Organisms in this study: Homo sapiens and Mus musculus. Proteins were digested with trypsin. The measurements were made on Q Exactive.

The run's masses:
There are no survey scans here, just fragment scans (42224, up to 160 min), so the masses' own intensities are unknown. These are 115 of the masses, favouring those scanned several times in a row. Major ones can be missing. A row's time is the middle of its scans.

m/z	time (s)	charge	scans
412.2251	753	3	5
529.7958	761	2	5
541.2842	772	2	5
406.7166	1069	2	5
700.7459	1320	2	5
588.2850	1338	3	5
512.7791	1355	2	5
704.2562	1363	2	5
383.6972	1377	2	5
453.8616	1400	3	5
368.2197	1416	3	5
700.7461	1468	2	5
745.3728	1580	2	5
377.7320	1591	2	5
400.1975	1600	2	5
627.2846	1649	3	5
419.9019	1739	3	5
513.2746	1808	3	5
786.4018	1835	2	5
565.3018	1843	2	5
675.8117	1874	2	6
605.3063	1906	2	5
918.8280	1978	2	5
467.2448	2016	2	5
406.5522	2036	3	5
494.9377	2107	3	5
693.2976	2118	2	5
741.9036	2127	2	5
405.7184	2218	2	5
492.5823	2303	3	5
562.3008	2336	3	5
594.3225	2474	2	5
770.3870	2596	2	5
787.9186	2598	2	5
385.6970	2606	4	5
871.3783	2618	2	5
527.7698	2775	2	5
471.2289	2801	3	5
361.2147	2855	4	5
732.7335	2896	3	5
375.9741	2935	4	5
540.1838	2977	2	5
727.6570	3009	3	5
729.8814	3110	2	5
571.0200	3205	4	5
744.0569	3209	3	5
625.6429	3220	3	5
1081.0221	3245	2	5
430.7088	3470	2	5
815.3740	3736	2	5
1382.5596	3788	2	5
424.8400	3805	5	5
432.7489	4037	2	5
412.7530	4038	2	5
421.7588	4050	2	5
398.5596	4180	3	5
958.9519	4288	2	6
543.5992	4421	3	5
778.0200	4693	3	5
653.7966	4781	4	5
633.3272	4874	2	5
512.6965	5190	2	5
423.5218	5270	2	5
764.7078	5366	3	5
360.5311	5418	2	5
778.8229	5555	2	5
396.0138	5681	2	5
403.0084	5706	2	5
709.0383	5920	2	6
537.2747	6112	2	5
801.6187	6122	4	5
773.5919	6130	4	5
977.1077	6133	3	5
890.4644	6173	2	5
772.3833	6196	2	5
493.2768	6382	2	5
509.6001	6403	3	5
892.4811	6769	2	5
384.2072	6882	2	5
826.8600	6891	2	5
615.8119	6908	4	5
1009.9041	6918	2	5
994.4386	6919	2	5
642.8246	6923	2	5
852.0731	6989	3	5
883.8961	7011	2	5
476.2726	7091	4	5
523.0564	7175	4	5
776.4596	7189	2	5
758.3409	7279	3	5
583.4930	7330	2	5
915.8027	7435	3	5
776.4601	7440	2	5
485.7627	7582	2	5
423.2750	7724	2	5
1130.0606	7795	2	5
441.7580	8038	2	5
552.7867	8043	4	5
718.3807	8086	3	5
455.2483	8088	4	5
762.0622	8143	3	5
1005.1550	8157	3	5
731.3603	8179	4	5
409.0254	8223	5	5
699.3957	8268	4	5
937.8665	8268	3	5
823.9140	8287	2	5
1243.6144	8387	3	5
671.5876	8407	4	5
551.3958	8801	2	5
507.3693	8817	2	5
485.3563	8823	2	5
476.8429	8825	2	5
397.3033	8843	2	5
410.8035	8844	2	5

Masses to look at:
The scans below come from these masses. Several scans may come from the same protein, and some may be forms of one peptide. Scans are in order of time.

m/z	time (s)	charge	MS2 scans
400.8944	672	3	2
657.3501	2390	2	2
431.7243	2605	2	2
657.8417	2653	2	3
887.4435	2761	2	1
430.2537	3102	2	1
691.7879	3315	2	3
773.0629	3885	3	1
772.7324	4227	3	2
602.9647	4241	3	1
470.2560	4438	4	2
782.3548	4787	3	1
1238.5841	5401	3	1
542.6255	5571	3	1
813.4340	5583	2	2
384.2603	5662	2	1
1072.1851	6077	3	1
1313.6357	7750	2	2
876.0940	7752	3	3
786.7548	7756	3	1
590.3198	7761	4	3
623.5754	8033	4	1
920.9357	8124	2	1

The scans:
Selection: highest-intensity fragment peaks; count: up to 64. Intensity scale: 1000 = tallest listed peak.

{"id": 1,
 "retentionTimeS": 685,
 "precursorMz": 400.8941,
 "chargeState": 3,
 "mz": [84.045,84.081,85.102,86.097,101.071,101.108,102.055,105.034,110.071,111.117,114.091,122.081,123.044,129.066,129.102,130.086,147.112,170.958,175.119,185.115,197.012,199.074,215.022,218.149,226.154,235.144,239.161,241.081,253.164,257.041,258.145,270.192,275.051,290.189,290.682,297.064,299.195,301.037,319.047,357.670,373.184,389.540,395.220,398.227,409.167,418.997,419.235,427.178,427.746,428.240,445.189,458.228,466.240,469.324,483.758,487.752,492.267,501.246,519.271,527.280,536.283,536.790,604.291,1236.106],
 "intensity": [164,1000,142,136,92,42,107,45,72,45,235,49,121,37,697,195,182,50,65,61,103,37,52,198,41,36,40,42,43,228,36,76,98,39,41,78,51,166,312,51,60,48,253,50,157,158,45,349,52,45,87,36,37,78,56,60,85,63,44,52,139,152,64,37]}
Identified fragments: immonium E-H2O = 84.05 | immonium K-NH3 = 84.08 | immonium L/I = 86.10 | immonium Q = 101.07 | immonium K = 101.11 | immonium E = 102.06 | y1-H2O = 129.10 | y1-NH3 = 130.09 | y1 = 147.11 | y2 = 218.15 | b2-NH3 = 253.16 | b2 = 270.19 | b5-H2O^2 = 290.19 | b5-NH3^2 = 290.68 | b5^2 = 299.20 | y6-H2O^2 = 357.67 | p-NH3^3 = 395.22 | b7-NH3^2 = 419.24 | b7^2 = 427.75 | y4-NH3 = 458.23 | y8^2 = 466.24 | b4 = 469.32 | b8-NH3^2 = 483.76 | b8^2 = 492.27 | b9-NH3^2 = 519.27 | y5 = 604.29
Plausible peptides:
1. LRAKQEQEAK: secure, 99%
From: Lupus La protein (SSB, P05455)

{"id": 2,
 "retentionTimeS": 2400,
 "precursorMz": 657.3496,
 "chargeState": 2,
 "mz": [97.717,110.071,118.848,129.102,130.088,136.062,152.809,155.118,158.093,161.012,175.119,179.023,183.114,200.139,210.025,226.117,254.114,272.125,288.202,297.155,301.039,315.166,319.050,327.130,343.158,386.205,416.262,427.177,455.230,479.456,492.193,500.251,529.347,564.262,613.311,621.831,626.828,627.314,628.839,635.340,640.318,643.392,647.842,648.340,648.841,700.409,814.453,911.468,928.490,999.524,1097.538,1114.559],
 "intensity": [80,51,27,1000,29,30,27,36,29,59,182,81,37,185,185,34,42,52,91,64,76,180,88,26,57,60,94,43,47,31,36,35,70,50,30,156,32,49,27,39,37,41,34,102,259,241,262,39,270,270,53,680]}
Identified fragments: y1-NH3 = 158.09 | y1 = 175.12 | b2-NH3 = 183.11 | b2 = 200.14 | y2 = 288.20 | b3-H2O = 297.16 | b3 = 315.17 | b4 = 386.21 | y3 = 416.26 | b5 = 500.25 | y4 = 529.35 | y11-NH3^2 = 613.31 | y11^2 = 621.83 | y5 = 643.39 | p-H2O^2 = 648.34 | p-NH3^2 = 648.84 | y6 = 700.41 | y7 = 814.45 | y8-NH3 = 911.47 | y8 = 928.49 | y9 = 999.52 | y10-NH3 = 1097.54 | y10 = 1114.56
Plausible peptides:
1. AKDANNGNLQLR: secure, 99%
From: Lupus La protein (SSB, P05455)

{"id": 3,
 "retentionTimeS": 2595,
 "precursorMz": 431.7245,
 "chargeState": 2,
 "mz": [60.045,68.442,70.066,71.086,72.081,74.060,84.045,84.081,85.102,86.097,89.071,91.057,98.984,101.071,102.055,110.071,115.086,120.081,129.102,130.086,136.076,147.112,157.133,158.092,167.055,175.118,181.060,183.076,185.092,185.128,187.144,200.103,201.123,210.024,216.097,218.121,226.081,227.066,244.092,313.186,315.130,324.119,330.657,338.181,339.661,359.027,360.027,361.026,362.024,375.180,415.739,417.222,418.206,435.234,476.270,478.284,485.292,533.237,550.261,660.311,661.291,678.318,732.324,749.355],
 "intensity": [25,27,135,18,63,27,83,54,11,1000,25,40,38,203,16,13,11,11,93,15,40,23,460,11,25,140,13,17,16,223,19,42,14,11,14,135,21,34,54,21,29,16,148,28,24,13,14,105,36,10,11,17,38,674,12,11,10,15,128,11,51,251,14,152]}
Identified fragments: immonium P = 70.07 | immonium Q-NH3 = 84.05 | immonium L/I = 86.10 | immonium Q = 101.07 | immonium Y = 136.08 | a2 = 157.13 | y1-NH3 = 158.09 | y1 = 175.12 | b2 = 185.13 | internal AQ = 200.10 | internal QD-CO = 216.10 | internal QD = 244.09 | b3 = 313.19 | internal AQD = 315.13 | y5-H2O^2 = 330.66 | y2 = 338.18 | y5^2 = 339.66 | y6^2 = 375.18 | y3-H2O = 417.22 | y3-NH3 = 418.21 | y3 = 435.23 | y4-NH3 = 533.24 | y4 = 550.26 | y5-H2O = 660.31 | y5-NH3 = 661.29 | y5 = 678.32 | y6-NH3 = 732.32 | y6 = 749.36
Plausible peptides:
1. LAQDPYR: secure, 99%
From: Protein SON (SON, P18583)

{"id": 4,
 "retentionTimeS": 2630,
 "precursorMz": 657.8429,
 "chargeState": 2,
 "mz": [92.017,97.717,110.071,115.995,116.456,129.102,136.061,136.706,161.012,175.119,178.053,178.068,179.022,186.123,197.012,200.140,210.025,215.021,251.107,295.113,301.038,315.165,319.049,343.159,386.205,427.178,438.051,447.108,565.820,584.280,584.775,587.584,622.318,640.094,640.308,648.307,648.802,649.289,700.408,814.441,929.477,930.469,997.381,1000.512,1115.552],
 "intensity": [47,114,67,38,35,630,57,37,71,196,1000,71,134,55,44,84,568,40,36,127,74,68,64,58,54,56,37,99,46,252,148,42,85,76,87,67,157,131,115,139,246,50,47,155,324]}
Relative to scan 2, this peptide measures about 0.99 Da heavier. Shared peaks include that scan's b2, b3, b4, y1, y6 and y7. Moved by the same mass, divided by the ion's charge: that scan's y8 to 929.48, y9 to 1000.51, y10 to 1115.55, y11^2 to 622.32.
Identified fragments: y1 = 175.12 | b2 = 200.14 | b3 = 315.17 | b4 = 386.21 | y11^2 = 622.32 | y6 = 700.41 | y7 = 814.44 | y8 = 929.48 | y9 = 1000.51 | y10 = 1115.55
Plausible peptides:
1. AKDAN[Deamidated]NGNLQLR: probable, 85%
2. AKDANN[Deamidated]GNLQLR: outside chance, 15%
The doubt is over which residue is modified.
From: Lupus La protein (SSB, P05455)

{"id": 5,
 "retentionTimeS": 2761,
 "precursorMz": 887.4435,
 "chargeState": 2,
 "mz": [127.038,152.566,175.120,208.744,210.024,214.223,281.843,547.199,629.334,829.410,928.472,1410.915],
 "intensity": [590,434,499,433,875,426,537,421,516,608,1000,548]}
Identified fragments: y1 = 175.12 | b5 = 547.20 | y5 = 629.33 | y7 = 829.41 | y8 = 928.47
Plausible peptides:
1. TSDQDAKVVAEPQTQR with an M+1 precursor: probable, 90%
From: La-related protein 4B (LARP4B, Q92615)

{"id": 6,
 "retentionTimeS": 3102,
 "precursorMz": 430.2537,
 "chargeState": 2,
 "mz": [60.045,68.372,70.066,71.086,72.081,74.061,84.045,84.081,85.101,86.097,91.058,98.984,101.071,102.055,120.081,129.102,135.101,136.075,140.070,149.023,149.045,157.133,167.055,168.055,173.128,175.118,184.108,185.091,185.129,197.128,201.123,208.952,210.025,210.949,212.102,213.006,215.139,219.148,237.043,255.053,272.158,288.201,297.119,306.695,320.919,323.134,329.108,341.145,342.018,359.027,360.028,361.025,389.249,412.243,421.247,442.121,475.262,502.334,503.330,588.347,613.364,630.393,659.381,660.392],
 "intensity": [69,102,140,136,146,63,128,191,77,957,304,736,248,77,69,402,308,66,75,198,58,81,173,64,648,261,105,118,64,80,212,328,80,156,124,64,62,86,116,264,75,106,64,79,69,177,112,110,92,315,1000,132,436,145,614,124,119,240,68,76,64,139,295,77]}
Identified fragments: immonium T = 74.06 | immonium Q-NH3 = 84.05 | immonium L/I = 86.10 | a1 = 101.07 | y1 = 175.12 | b2-H2O = 212.10 | y2 = 288.20 | y5-H2O^2 = 306.70 | b3-NH3 = 341.15 | y3 = 389.25 | p-H2O^2 = 421.25 | y4 = 502.33 | y5-NH3 = 613.36 | y5 = 630.39
Plausible peptides:
1. QTQITLR: secure, 98%
From: Nephronectin (NPNT, Q6UXI9)

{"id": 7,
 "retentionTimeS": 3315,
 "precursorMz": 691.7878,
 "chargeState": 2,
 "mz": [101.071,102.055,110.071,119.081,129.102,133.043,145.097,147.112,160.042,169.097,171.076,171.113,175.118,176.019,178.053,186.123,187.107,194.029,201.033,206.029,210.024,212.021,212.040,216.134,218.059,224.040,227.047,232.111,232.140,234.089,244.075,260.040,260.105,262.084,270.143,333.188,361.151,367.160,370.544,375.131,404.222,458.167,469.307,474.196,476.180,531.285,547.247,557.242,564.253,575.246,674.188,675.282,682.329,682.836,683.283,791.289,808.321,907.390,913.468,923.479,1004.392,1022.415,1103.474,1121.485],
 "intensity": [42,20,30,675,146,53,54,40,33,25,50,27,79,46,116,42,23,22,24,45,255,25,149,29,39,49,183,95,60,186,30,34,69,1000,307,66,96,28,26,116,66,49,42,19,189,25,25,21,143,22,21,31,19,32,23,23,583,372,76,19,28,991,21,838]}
Identified fragments: immonium E = 102.06 | immonium C(cam) = 133.04 | y1 = 175.12 | internal C[Carbamidomethyl]V-CO = 232.11 | y2 = 232.14 | a2 = 234.09 | b2-H2O = 244.08 | internal C[Carbamidomethyl]V = 260.11 | b2 = 262.08 | y3 = 333.19 | b3 = 361.15 | internal C[Carbamidomethyl]VD = 375.13 | y4 = 404.22 | b4-H2O = 458.17 | internal C[Carbamidomethyl]VDV = 474.20 | b4 = 476.18 | a5 = 547.25 | y5 = 564.25 | b5 = 575.25 | y6-H2O = 675.28 | y7-NH3 = 791.29 | y7 = 808.32 | y8 = 907.39 | y9 = 1022.42 | y10-H2O = 1103.47 | y10 = 1121.49
Plausible peptides:
1. TC[Carbamidomethyl]VDVDEC[Carbamidomethyl]ATGR: secure, 99%
From: Nephronectin (NPNT, Q6UXI9)

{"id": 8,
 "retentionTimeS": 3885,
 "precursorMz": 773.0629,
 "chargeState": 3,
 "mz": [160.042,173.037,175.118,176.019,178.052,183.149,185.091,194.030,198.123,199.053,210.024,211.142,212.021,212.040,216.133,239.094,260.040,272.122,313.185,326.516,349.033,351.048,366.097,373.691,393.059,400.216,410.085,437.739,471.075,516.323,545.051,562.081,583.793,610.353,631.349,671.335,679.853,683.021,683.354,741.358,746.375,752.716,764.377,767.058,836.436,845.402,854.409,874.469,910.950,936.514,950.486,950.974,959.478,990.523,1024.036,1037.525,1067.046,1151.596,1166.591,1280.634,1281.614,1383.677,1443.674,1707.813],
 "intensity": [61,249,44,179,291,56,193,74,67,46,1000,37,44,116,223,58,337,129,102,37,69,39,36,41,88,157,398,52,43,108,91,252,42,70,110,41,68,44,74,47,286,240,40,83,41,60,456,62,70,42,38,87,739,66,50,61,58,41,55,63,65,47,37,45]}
Identified fragments: y1 = 175.12 | internal PL-CO = 183.15 | b2 = 185.09 | internal SK-H2O = 198.12 | internal PL = 211.14 | internal SK = 216.13 | b3 = 272.12 | internal PSK = 313.19 | y6^2 = 373.69 | b4 = 400.22 | y7^2 = 437.74 | y4 = 516.32 | y9^2 = 583.79 | b6 = 610.35 | y5 = 631.35 | y12^2 = 741.36 | y6 = 746.38 | p-H2O^3 = 767.06 | y14-H2O^2 = 845.40 | y14^2 = 854.41 | y7 = 874.47 | y15^2 = 910.95 | y16^2 = 959.48 | y8 = 1037.53 | y18^2 = 1067.05 | b11 = 1151.60 | b12 = 1280.63 | y10 = 1281.61 | y14 = 1707.81
Plausible peptides:
1. SPSKPLPEVTDEYKN[Deamidated]DVKNR: secure, 99%
From: Lupus La protein (SSB, P05455)

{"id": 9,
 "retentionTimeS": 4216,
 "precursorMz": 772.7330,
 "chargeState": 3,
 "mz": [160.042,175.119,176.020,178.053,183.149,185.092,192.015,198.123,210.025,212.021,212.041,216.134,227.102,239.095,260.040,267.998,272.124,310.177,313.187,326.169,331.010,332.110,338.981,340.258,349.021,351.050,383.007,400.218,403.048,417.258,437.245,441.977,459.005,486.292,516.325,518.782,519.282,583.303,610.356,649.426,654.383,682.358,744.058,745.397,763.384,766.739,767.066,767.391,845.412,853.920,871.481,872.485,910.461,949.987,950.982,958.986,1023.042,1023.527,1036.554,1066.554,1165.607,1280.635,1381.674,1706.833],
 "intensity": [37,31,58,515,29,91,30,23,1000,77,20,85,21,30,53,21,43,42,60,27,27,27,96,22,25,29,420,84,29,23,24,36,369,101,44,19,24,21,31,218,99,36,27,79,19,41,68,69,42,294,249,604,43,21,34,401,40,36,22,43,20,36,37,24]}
Relative to scan 8, the neutral mass is about 0.99 Da lighter. Shared peaks include that scan's b2, b3, b4, b6, b12, y1 and y4. Shifted by that mass, divided by the ion's charge: that scan's y6 to 745.40, y7^2 to 437.25, y9^2 to 583.30, y14 to 1706.83, y14^2 to 853.92.
Identified fragments: y1 = 175.12 | b2 = 185.09 | b3 = 272.12 | internal PSK = 313.19 | internal PEV = 326.17 | b4 = 400.22 | y3 = 417.26 | y7^2 = 437.25 | y4 = 516.33 | b10^2 = 518.78 | b10^2 iso1 = 519.28 | y9^2 = 583.30 | b6 = 610.36 | y17^3 = 682.36 | y6 = 745.40 | p-NH3^3 = 767.07 | y14-NH3^2 = 845.41 | y14^2 = 853.92 | y15^2 = 910.46 | y16-H2O^2 = 949.99 | y16^2 = 958.99 | y17^2 = 1023.04 | b10 = 1036.55 | y18^2 = 1066.55 | y9 = 1165.61 | b12 = 1280.64 | y11 = 1381.67 | y14 = 1706.83
Plausible peptides:
1. SPSKPLPEVTDEYKNDVKNR: secure, 99%
From: Lupus La protein (SSB, P05455)

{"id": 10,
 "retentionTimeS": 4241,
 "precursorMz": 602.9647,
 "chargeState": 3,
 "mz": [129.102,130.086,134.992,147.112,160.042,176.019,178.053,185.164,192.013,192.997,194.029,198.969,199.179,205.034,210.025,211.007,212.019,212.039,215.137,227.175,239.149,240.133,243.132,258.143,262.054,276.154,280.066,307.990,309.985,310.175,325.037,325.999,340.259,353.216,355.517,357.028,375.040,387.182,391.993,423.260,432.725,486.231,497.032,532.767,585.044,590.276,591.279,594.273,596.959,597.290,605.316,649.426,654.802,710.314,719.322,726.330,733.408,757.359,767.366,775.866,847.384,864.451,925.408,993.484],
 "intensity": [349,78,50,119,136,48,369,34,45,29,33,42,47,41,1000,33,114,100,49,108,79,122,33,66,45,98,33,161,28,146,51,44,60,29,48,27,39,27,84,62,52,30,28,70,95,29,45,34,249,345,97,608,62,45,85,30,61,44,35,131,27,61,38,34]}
Identified fragments: y1-H2O = 129.10 | y1-NH3 = 130.09 | y1 = 147.11 | b2-H2O = 239.15 | b2-NH3 = 240.13 | y2-H2O = 258.14 | y2 = 276.15 | b3-NH3 = 353.22 | y3-H2O = 387.18 | y7^2 = 432.73 | y9^2 = 532.77 | y10^2 = 590.28 | p-H2O^3 = 596.96 | p-NH3^3 = 597.29 | y5 = 605.32 | y11^2 = 654.80 | y12-H2O^2 = 710.31 | y12^2 = 719.32 | b6-NH3 = 726.33 | y6 = 733.41 | b13-H2O^2 = 757.36 | y13^2 = 775.87 | y7 = 864.45 | y8 = 993.48
Plausible peptides:
1. QKLEEDAEMKSLEEK: secure, 99%
From: Lupus La protein (SSB, P05455)

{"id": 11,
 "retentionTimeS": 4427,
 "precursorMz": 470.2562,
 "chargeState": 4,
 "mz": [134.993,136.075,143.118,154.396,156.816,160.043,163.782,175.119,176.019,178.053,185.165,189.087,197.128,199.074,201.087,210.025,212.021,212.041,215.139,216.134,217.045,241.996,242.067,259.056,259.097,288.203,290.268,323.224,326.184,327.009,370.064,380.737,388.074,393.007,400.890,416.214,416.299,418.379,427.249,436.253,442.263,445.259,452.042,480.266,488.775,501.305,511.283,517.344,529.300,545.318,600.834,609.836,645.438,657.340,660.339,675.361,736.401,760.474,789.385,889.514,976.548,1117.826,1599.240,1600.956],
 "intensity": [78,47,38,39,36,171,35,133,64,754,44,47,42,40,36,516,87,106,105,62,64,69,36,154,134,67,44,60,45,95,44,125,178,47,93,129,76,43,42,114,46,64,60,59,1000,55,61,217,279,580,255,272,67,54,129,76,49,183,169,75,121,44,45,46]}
Identified fragments: y1 = 175.12 | internal AE = 201.09 | b2 = 216.13 | y2 = 288.20 | y5^2 = 323.22 | y8^3 = 326.18 | y6^2 = 380.74 | b4 = 416.21 | y3 = 416.30 | y7-H2O^2 = 436.25 | internal KAEL = 442.26 | y7^2 = 445.26 | y8-NH3^2 = 480.27 | y8^2 = 488.78 | a5 = 501.31 | b5-H2O = 511.28 | y4 = 517.34 | b5 = 529.30 | y9^2 = 545.32 | y10-H2O^2 = 600.83 | y10^2 = 609.84 | y5 = 645.44 | b6 = 660.34 | y11^2 = 675.36 | y6 = 760.47 | b7 = 789.39 | y7 = 889.51 | y8 = 976.55
Plausible peptides:
1. SKAELMEISEDKTKIR: secure, 99%
From: Lupus La protein (SSB, P05455)

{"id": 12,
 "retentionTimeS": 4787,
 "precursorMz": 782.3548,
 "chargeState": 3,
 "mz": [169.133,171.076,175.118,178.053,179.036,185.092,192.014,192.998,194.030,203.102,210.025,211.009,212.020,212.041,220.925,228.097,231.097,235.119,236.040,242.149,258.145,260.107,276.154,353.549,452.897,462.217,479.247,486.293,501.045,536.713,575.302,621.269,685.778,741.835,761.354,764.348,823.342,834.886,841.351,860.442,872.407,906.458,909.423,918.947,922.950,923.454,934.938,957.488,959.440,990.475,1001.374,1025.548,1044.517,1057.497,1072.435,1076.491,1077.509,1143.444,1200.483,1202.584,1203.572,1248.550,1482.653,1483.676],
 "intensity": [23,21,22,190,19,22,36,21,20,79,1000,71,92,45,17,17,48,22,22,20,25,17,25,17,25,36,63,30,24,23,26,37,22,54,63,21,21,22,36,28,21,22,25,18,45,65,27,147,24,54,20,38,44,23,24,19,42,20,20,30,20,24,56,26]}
Identified fragments: y3^2 = 203.10 | y2-H2O = 258.15 | y2 = 276.15 | y4 = 462.22 | y9^2 = 479.25 | b9^2 = 536.71 | y5 = 575.30 | b13-H2O^2 = 685.78 | y7 = 761.35 | b7-H2O = 823.34 | b7 = 841.35 | y8 = 860.44 | y9 = 957.49 | b8 = 1001.37 | y10 = 1044.52 | b10 = 1143.44 | b11 = 1200.48 | y12 = 1202.58
Plausible peptides:
1. EMEHNTVC[Carbamidomethyl]AAGTSPVGEIGEEK: secure, 99%
From: Protein SON (SON, P18583)

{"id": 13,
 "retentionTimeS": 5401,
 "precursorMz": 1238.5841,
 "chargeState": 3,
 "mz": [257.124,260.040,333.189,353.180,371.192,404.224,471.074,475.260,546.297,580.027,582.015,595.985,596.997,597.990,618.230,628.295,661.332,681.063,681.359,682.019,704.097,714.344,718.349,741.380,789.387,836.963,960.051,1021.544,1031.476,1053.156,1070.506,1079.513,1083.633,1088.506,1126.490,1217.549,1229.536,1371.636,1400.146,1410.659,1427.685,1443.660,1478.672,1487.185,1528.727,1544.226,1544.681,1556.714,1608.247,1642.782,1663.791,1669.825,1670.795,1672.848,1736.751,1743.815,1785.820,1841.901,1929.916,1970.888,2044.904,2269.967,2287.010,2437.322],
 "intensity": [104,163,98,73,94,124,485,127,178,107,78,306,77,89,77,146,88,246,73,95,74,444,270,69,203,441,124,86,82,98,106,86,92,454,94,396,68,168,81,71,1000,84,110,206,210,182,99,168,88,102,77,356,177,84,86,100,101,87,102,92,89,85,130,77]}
Identified fragments: internal QQ = 257.12 | y3 = 333.19 | b3-H2O = 353.18 | b3 = 371.19 | y4 = 404.22 | y5 = 475.26 | y6 = 546.30 | b5 = 628.30 | y7 = 661.33 | y15^2 = 714.34 | y8 = 718.35 | b6 = 741.38 | y9 = 789.39 | y11 = 1031.48 | y12-H2O = 1070.51 | y22^2 = 1079.51 | y12 = 1088.51 | y13 = 1217.55 | b12 = 1371.64 | y28^2 = 1400.15 | b13-H2O = 1410.66 | y15 = 1427.69 | y29^2 = 1443.66 | y30-NH3^2 = 1478.67 | y30^2 = 1487.19 | y16 = 1528.73 | b14 = 1556.71 | y32^2 = 1608.25 | y17 = 1642.78 | y33-NH3^2 = 1663.79 | b15 = 1669.83 | y18 = 1743.82 | y20 = 1929.92 | b18 = 1970.89 | y21 = 2044.90 | b21 = 2287.01
Plausible peptides:
1. EIQQELSSGRNEGQLN[Deamidated]GETNTPIEGNQAGDAAASAR: probable, 85%
From: Protein SON (SON, P18583)

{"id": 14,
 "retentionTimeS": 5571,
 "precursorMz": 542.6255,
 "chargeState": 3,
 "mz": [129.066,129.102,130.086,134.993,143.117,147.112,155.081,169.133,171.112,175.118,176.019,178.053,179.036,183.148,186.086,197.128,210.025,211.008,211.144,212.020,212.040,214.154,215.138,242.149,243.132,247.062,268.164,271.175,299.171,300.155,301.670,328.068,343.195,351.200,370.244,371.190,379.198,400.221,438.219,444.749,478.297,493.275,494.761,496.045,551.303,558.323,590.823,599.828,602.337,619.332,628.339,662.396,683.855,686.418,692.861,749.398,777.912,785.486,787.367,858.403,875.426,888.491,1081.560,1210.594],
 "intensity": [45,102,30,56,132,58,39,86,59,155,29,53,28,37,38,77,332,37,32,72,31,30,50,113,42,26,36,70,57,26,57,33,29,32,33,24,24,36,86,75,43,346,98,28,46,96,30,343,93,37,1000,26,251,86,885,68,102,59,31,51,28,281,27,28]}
Identified fragments: b2 = 129.07 | internal GI-CO = 143.12 | internal GP = 155.08 | internal GI = 171.11 | y1 = 175.12 | internal PL-CO = 183.15 | internal PL = 211.14 | a3 = 214.15 | b3 = 242.15 | y4-H2O^2 = 243.13 | internal GPL = 268.16 | internal GIE = 300.16 | y5^2 = 301.67 | a4 = 343.20 | b4 = 371.19 | y8^2 = 438.22 | y9^2 = 494.76 | y10^2 = 551.30 | y11-H2O^2 = 590.82 | y11^2 = 599.83 | y5 = 602.34 | y12-H2O^2 = 619.33 | y12^2 = 628.34 | y13-H2O^2 = 683.86 | y13^2 = 692.86 | y14^2 = 749.40 | y15^2 = 777.91 | y7-NH3 = 787.37 | y8-NH3 = 858.40 | y8 = 875.43
Plausible peptides:
1. AGIEGPLLASDVGRDR: secure, 99%
From: Protein SON (SON, P18583)

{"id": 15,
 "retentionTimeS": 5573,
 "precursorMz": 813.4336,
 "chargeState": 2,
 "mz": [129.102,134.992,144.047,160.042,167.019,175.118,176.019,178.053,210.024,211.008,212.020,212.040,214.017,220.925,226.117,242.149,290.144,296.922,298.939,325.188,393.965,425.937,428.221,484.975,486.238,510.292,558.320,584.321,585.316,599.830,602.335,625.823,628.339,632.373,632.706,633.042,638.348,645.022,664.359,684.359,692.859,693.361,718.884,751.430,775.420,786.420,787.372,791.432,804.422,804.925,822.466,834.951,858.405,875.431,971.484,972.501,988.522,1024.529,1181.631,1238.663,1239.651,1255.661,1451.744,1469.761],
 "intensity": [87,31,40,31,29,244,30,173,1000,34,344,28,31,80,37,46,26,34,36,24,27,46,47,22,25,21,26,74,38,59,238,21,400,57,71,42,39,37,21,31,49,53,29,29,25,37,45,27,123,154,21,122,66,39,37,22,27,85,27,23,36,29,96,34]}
The same neutral mass as scan 14, in a different charge state and at about the same time. Recurring here: that scan's b3, y1, y5, y8, y11^2, y12^2 and y13^2.
Identified fragments: y1 = 175.12 | b3 = 242.15 | y2 = 290.14 | internal DVGR = 428.22 | y4-NH3 = 486.24 | y5-H2O = 584.32 | y5-NH3 = 585.32 | y11^2 = 599.83 | y5 = 602.34 | y12^2 = 628.34 | b7 = 638.35 | y13^2 = 692.86 | y13^2 iso1 = 693.36 | b8 = 751.43 | y7-NH3 = 787.37 | p-H2O^2 = 804.42 | p-NH3^2 = 804.93 | b9 = 822.47 | y8-NH3 = 858.41 | y8 = 875.43 | y9-NH3 = 971.48 | y9 = 988.52 | b11 = 1024.53 | y11-NH3 = 1181.63 | y12 = 1255.66 | b15 = 1451.74
Plausible peptides:
1. AGIEGPLLASDVGRDR: secure, 99%
From: Protein SON (SON, P18583)

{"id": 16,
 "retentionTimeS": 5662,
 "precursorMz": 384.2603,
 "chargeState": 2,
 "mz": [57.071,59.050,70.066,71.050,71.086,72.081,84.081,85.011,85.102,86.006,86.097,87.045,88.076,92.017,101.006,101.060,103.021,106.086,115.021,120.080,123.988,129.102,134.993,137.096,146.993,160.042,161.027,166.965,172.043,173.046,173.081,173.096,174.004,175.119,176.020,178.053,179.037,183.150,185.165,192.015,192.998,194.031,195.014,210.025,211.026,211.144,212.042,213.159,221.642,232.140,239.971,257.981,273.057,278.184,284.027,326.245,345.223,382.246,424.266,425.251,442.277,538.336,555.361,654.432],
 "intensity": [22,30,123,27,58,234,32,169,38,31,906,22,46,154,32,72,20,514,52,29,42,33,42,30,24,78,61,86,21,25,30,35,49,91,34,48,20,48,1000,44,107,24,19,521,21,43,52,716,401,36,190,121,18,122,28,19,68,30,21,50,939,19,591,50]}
Identified fragments: immonium P = 70.07 | immonium V = 72.08 | immonium L/I = 86.10 | y1 = 175.12 | internal LP-CO = 183.15 | a2 = 185.17 | internal LP = 211.14 | b2 = 213.16 | y4^2 = 221.64 | y2 = 232.14 | y5^2 = 278.18 | b3 = 326.25 | y3 = 345.22 | y4-H2O = 424.27 | y4-NH3 = 425.25 | y4 = 442.28 | y5-NH3 = 538.34 | y5 = 555.36 | y6 = 654.43
Plausible peptides:
1. LVLPLGR: secure, 99%
From: Nephronectin (NPNT, Q6UXI9)

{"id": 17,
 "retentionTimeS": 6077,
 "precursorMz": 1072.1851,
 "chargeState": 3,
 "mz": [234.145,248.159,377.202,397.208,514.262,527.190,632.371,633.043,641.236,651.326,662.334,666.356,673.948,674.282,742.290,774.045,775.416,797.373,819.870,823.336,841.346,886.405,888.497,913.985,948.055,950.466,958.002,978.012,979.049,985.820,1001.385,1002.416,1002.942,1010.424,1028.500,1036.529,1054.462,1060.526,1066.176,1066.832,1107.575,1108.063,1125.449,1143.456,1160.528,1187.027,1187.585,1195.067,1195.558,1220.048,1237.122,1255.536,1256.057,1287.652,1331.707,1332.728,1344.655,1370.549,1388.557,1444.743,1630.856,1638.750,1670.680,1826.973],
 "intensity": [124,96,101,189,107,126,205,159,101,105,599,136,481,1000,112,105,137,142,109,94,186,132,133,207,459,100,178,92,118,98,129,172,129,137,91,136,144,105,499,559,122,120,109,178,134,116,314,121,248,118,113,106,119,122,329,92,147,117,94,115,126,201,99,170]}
Relative to scan 12, the neutral mass is about 869.49 Da heavier. The peaks in common include that scan's b7, b8 and b10. Moved by the same mass, divided by the ion's charge: that scan's y4 to 1331.71 (y12 here), y7 to 1630.86 (y15 here), y9 to 1826.97 (y17 here), y9^2 to 913.99 (y17^2 here).
Identified fragments: y2 = 248.16 | y3 = 377.20 | b4 = 527.19 | b5 = 641.24 | y6 = 662.33 | y12^2 = 666.36 | b6 = 742.29 | y7 = 775.42 | b7-H2O = 823.34 | b7 = 841.35 | y8 = 888.50 | y17^2 = 913.99 | b8 = 1001.39 | y20^2 = 1036.53 | p-H2O^3 = 1066.18 | y22^2 = 1107.58 | b10-H2O = 1125.45 | b10 = 1143.46 | y23^2 = 1187.59 | y24^2 = 1237.12 | y25^2 = 1287.65 | y12 = 1331.71 | y26^2 = 1344.66 | b13-H2O = 1370.55 | b13 = 1388.56 | y15 = 1630.86 | y17 = 1826.97
Plausible peptides:
1. EMEHNTVC[Carbamidomethyl]AAGTSPVGEIGEEKILPTSETK: probable, 90%
From: Protein SON (SON, P18583)

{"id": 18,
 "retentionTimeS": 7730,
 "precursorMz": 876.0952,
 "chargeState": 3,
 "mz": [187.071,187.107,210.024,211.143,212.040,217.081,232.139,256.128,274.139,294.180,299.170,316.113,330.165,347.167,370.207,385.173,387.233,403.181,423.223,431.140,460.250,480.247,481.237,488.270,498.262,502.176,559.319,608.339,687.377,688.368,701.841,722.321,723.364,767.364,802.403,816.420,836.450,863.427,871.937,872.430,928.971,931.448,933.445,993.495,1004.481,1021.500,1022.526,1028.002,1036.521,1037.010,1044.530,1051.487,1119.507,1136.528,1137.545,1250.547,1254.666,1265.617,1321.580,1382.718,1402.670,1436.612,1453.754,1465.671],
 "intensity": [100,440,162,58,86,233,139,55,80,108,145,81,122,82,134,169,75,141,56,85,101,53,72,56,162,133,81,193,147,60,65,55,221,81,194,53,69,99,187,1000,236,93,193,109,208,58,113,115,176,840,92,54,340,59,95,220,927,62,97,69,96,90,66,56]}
Identified fragments: y2 = 294.18 | y5 = 608.34 | y6 = 723.36 | b15-NH3^2 = 863.43 | b15^2 = 871.94 | b9 = 1021.50 | b10 = 1136.53
Plausible peptides:
1. LIIHGC[Carbamidomethyl]TPEDIKTYTC[Carbamidomethyl]DAKDFK with an M+1 precursor: favoured, 80%
From: Titin (Ttn, A2ASS6, Mus musculus), if the peptide is right

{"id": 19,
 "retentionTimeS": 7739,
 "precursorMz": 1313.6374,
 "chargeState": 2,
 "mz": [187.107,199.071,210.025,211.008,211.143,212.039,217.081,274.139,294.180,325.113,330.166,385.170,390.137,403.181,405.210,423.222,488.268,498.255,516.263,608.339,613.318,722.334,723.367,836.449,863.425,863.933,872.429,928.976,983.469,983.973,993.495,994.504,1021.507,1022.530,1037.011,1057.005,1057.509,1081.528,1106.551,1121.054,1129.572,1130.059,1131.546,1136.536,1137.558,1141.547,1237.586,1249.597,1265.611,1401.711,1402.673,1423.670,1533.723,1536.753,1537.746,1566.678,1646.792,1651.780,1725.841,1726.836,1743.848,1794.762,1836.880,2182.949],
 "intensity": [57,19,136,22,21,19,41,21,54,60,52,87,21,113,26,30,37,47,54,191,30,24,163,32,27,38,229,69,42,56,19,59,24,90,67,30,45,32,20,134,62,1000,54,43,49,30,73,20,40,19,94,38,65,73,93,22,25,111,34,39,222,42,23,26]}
Identified fragments: y2 = 294.18 | y5 = 608.34 | y6 = 723.37 | b15-NH3^2 = 863.43 | b15-NH3^2 iso1 = 863.93 | b9 = 1021.51 | b10 = 1136.54 | b15-NH3 = 1725.84 | b15-NH3 iso1 = 1726.84
Plausible peptides:
1. LIIHGC[Carbamidomethyl]TPEDIKTYTC[Carbamidomethyl]DAKDFK with an M+1 precursor: uncertain, 60%
From: Titin (Ttn, A2ASS6, Mus musculus), if the peptide is right

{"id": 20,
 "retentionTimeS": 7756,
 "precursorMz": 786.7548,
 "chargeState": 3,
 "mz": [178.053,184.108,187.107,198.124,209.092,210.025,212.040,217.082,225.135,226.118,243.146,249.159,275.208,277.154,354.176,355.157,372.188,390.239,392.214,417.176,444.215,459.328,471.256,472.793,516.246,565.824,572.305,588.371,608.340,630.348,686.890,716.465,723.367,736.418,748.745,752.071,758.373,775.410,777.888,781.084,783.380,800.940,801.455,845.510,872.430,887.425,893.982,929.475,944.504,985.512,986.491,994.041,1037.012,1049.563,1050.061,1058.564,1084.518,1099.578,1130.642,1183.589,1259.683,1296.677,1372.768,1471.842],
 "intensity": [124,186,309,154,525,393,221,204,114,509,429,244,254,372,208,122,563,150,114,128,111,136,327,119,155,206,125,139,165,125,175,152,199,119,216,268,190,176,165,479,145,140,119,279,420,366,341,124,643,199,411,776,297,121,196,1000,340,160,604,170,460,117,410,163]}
Identified fragments: b2-H2O = 225.14 | b2-NH3 = 226.12 | b2 = 243.15 | y2 = 275.21 | b3-H2O = 354.18 | b3-NH3 = 355.16 | b3 = 372.19 | internal TWE = 417.18 | b7^2 = 444.22 | y4 = 459.33 | b4 = 471.26 | y8^2 = 472.79 | internal EVTW = 516.25 | y10^2 = 565.82 | b5 = 572.31 | y5 = 588.37 | y11^2 = 630.35 | y12^2 = 686.89 | y6 = 716.47 | y13^2 = 736.42 | y19^3 = 748.75 | b6 = 758.37 | p-NH3^3 = 781.08 | y14^2 = 800.94 | y7 = 845.51 | b7 = 887.43 | y15^2 = 893.98 | y16^2 = 944.50 | b8 = 986.49 | y17^2 = 994.04 | y18-H2O^2 = 1049.56 | y18-NH3^2 = 1050.06 | y18^2 = 1058.56 | b9 = 1099.58 | y10 = 1130.64 | y11 = 1259.68 | y12 = 1372.77 | y13 = 1471.84
Plausible peptides:
1. NKEVTWEVLEGEVEKEALKK: secure, 99%
From: Lupus La protein (SSB, P05455)

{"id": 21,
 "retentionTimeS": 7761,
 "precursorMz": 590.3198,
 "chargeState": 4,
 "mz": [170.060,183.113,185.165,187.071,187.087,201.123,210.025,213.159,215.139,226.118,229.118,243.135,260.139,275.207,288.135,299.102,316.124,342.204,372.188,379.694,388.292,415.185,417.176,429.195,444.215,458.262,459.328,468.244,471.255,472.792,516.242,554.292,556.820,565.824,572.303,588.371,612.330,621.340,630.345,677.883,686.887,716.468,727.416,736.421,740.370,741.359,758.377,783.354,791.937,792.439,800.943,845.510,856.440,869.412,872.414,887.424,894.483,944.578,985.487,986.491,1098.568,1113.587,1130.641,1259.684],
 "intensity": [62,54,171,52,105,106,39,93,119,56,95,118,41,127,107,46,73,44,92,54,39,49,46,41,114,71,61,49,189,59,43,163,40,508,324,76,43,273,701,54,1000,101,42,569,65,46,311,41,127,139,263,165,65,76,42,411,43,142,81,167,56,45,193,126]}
Same neutral mass as scan 20, in a different charge state and at about the same time. Recurring here: scan 20's y8^2, y10, y10^2, y11, y11^2, y12^2, y13^2 and y14^2.
Identified fragments: internal VT-H2O = 183.11 | internal VL-CO = 185.17 | internal EG = 187.07 | internal VT = 201.12 | internal VL = 213.16 | internal LE-CO = 215.14 | b2-NH3 = 226.12 | internal EV = 229.12 | internal LE = 243.14 | internal TW-CO = 260.14 | y2 = 275.21 | internal TW = 288.14 | internal EVL = 342.20 | b3 = 372.19 | b6^2 = 379.69 | y3 = 388.29 | internal EGEV = 415.19 | internal TWE = 417.18 | internal LEGE = 429.20 | b7^2 = 444.22 | y12^3 = 458.26 | y4 = 459.33 | b4 = 471.26 | y8^2 = 472.79 | internal EVTW = 516.24 | b5-H2O = 554.29 | y10-H2O^2 = 556.82 | y10^2 = 565.82 | b5 = 572.30 | y5 = 588.37 | y11-H2O^2 = 621.34 | y11^2 = 630.35 | y12-H2O^2 = 677.88 | y12^2 = 686.89 | y6 = 716.47 | y13-H2O^2 = 727.42 | y13^2 = 736.42 | b6-H2O = 740.37 | b6-NH3 = 741.36 | b6 = 758.38 | y14-H2O^2 = 791.94 | y14-H2O^2 iso1 = 792.44 | y14^2 = 800.94 | y7 = 845.51 | b7-H2O = 869.41 | b7 = 887.42 | y8 = 944.58 | b8 = 986.49 | y10 = 1130.64 | y11 = 1259.68
Plausible peptides:
1. NKEVTWEVLEGEVEKEALKK: secure, 99%
From: Lupus La protein (SSB, P05455)

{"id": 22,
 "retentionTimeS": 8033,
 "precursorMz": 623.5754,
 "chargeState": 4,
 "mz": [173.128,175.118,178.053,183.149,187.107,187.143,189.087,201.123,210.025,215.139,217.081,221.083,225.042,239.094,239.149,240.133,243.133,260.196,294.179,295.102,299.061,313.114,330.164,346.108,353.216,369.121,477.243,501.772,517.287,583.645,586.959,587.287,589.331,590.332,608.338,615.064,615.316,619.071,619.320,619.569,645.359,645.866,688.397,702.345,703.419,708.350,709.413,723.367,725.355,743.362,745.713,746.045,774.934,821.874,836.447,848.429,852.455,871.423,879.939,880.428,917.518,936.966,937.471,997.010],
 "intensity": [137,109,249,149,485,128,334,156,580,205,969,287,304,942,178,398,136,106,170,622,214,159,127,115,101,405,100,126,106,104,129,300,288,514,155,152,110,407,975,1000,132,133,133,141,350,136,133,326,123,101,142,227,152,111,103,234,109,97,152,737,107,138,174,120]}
Identified fragments: y3^2 = 187.14 | b2-H2O = 239.15 | b2-NH3 = 240.13 | y2 = 260.20 | internal SLE = 330.16 | b3-NH3 = 353.22 | y15^3 = 583.65 | y5 = 590.33 | p-H2O^4 = 619.07 | p-NH3^4 = 619.32 | p-NH3^4 iso1 = 619.57 | y11^2 = 645.36 | y11^2 iso1 = 645.87 | y6 = 703.42 | y12^2 = 709.41 | b6-H2O = 725.36 | b6 = 743.36 | y19^3 = 745.71 | y19^3 iso1 = 746.05 | y13^2 = 774.93 | b14-H2O^2 = 821.87 | y17^2 = 997.01
Plausible peptides:
1. QKLEEDAEMKSLEEKIGC[Carbamidomethyl]LLK: secure, 99%
From: Lupus La protein (SSB, P05455)

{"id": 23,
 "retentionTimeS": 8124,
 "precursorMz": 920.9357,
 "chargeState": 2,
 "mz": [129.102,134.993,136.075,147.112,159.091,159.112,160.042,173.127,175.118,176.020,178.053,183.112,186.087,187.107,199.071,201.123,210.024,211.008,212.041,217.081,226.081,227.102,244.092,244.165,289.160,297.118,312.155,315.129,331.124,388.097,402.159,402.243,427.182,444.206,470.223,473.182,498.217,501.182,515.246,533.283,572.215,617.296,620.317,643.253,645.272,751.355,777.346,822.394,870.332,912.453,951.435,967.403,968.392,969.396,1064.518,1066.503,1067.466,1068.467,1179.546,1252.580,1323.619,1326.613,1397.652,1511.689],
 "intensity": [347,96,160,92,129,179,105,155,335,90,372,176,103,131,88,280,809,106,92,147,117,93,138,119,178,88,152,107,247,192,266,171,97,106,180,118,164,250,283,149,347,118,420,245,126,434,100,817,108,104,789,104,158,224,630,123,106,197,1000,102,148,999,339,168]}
Identified fragments: a2 = 173.13 | y1 = 175.12 | b2-H2O = 183.11 | internal NA = 186.09 | internal SE-H2O = 199.07 | b2 = 201.12 | internal SE = 217.08 | internal EN-H2O = 226.08 | internal EN = 244.09 | y2 = 289.16 | internal ENA-H2O = 297.12 | b3-H2O = 312.16 | internal ENA = 315.13 | internal SEN = 331.12 | internal SENA = 402.16 | y3 = 402.24 | b4-NH3 = 427.18 | b4 = 444.21 | b5-NH3 = 498.22 | b5 = 515.25 | y4 = 533.28 | y5 = 620.32 | y6 = 751.36 | b7 = 777.35 | y7 = 822.39 | y8 = 951.44 | y9 = 1064.52 | y10 = 1179.55 | y11 = 1326.61 | y12 = 1397.65 | y13 = 1511.69
Plausible peptides:
1. LSENAFDLEAMSMLNR: secure, 99%
From: Protein SON (SON, P18583)

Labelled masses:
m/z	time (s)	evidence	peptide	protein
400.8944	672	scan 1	LRAKQEQEAK	SSB
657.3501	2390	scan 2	AKDANNGNLQLR	SSB
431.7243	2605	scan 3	LAQDPYR	SON
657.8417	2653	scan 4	AKDAN[Deamidated]NGNLQLR (site uncertain)	SSB
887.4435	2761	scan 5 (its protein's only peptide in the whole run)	TSDQDAKVVAEPQTQR with an M+1 precursor	LARP4B (rests on one peptide)
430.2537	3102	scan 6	QTQITLR	NPNT
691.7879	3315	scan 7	TC[Carbamidomethyl]VDVDEC[Carbamidomethyl]ATGR	NPNT
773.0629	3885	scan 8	SPSKPLPEVTDEYKN[Deamidated]DVKNR	SSB
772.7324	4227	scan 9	SPSKPLPEVTDEYKNDVKNR	SSB
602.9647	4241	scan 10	QKLEEDAEMKSLEEK	SSB
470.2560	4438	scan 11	SKAELMEISEDKTKIR	SSB
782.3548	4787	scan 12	EMEHNTVC[Carbamidomethyl]AAGTSPVGEIGEEK	SON
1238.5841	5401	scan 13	EIQQELSSGRNEGQLN[Deamidated]GETNTPIEGNQAGDAAASAR	SON
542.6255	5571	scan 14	AGIEGPLLASDVGRDR	SON
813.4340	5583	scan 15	AGIEGPLLASDVGRDR	SON
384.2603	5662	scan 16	LVLPLGR	NPNT
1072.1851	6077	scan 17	EMEHNTVC[Carbamidomethyl]AAGTSPVGEIGEEKILPTSETK	SON
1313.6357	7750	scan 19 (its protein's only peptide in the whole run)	LIIHGC[Carbamidomethyl]TPEDIKTYTC[Carbamidomethyl]DAKDFK with an M+1 precursor (uncertain)	Ttn, if the peptide is right (rests on one peptide)
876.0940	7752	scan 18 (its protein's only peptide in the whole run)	LIIHGC[Carbamidomethyl]TPEDIKTYTC[Carbamidomethyl]DAKDFK with an M+1 precursor (uncertain)	Ttn, if the peptide is right (rests on one peptide)
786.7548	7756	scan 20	NKEVTWEVLEGEVEKEALKK	SSB
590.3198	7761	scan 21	NKEVTWEVLEGEVEKEALKK	SSB
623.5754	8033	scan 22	QKLEEDAEMKSLEEKIGC[Carbamidomethyl]LLK	SSB
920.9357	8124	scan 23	LSENAFDLEAMSMLNR	SON

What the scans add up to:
- Scans 1, 2, 4, 8, 9, 10, 11, 20, 21 and 22: 7 peptides of Lupus La protein (SSB, P05455). These scans cover residues 75-90, 92-111, 205-235 and 286-317 of its 408 residues.
- Scans 3, 12, 13, 14, 15, 17 and 23: 6 peptides of Protein SON (SON, P18583). These scans cover residues 19-54, 916-922, 1544-1573, 1750-1765 and 2237-2252 of its 2426 residues.
- Scans 6, 7 and 16: 3 peptides of Nephronectin (NPNT, Q6UXI9). These scans cover residues 166-177, 468-474 and 522-528 of its 565 residues.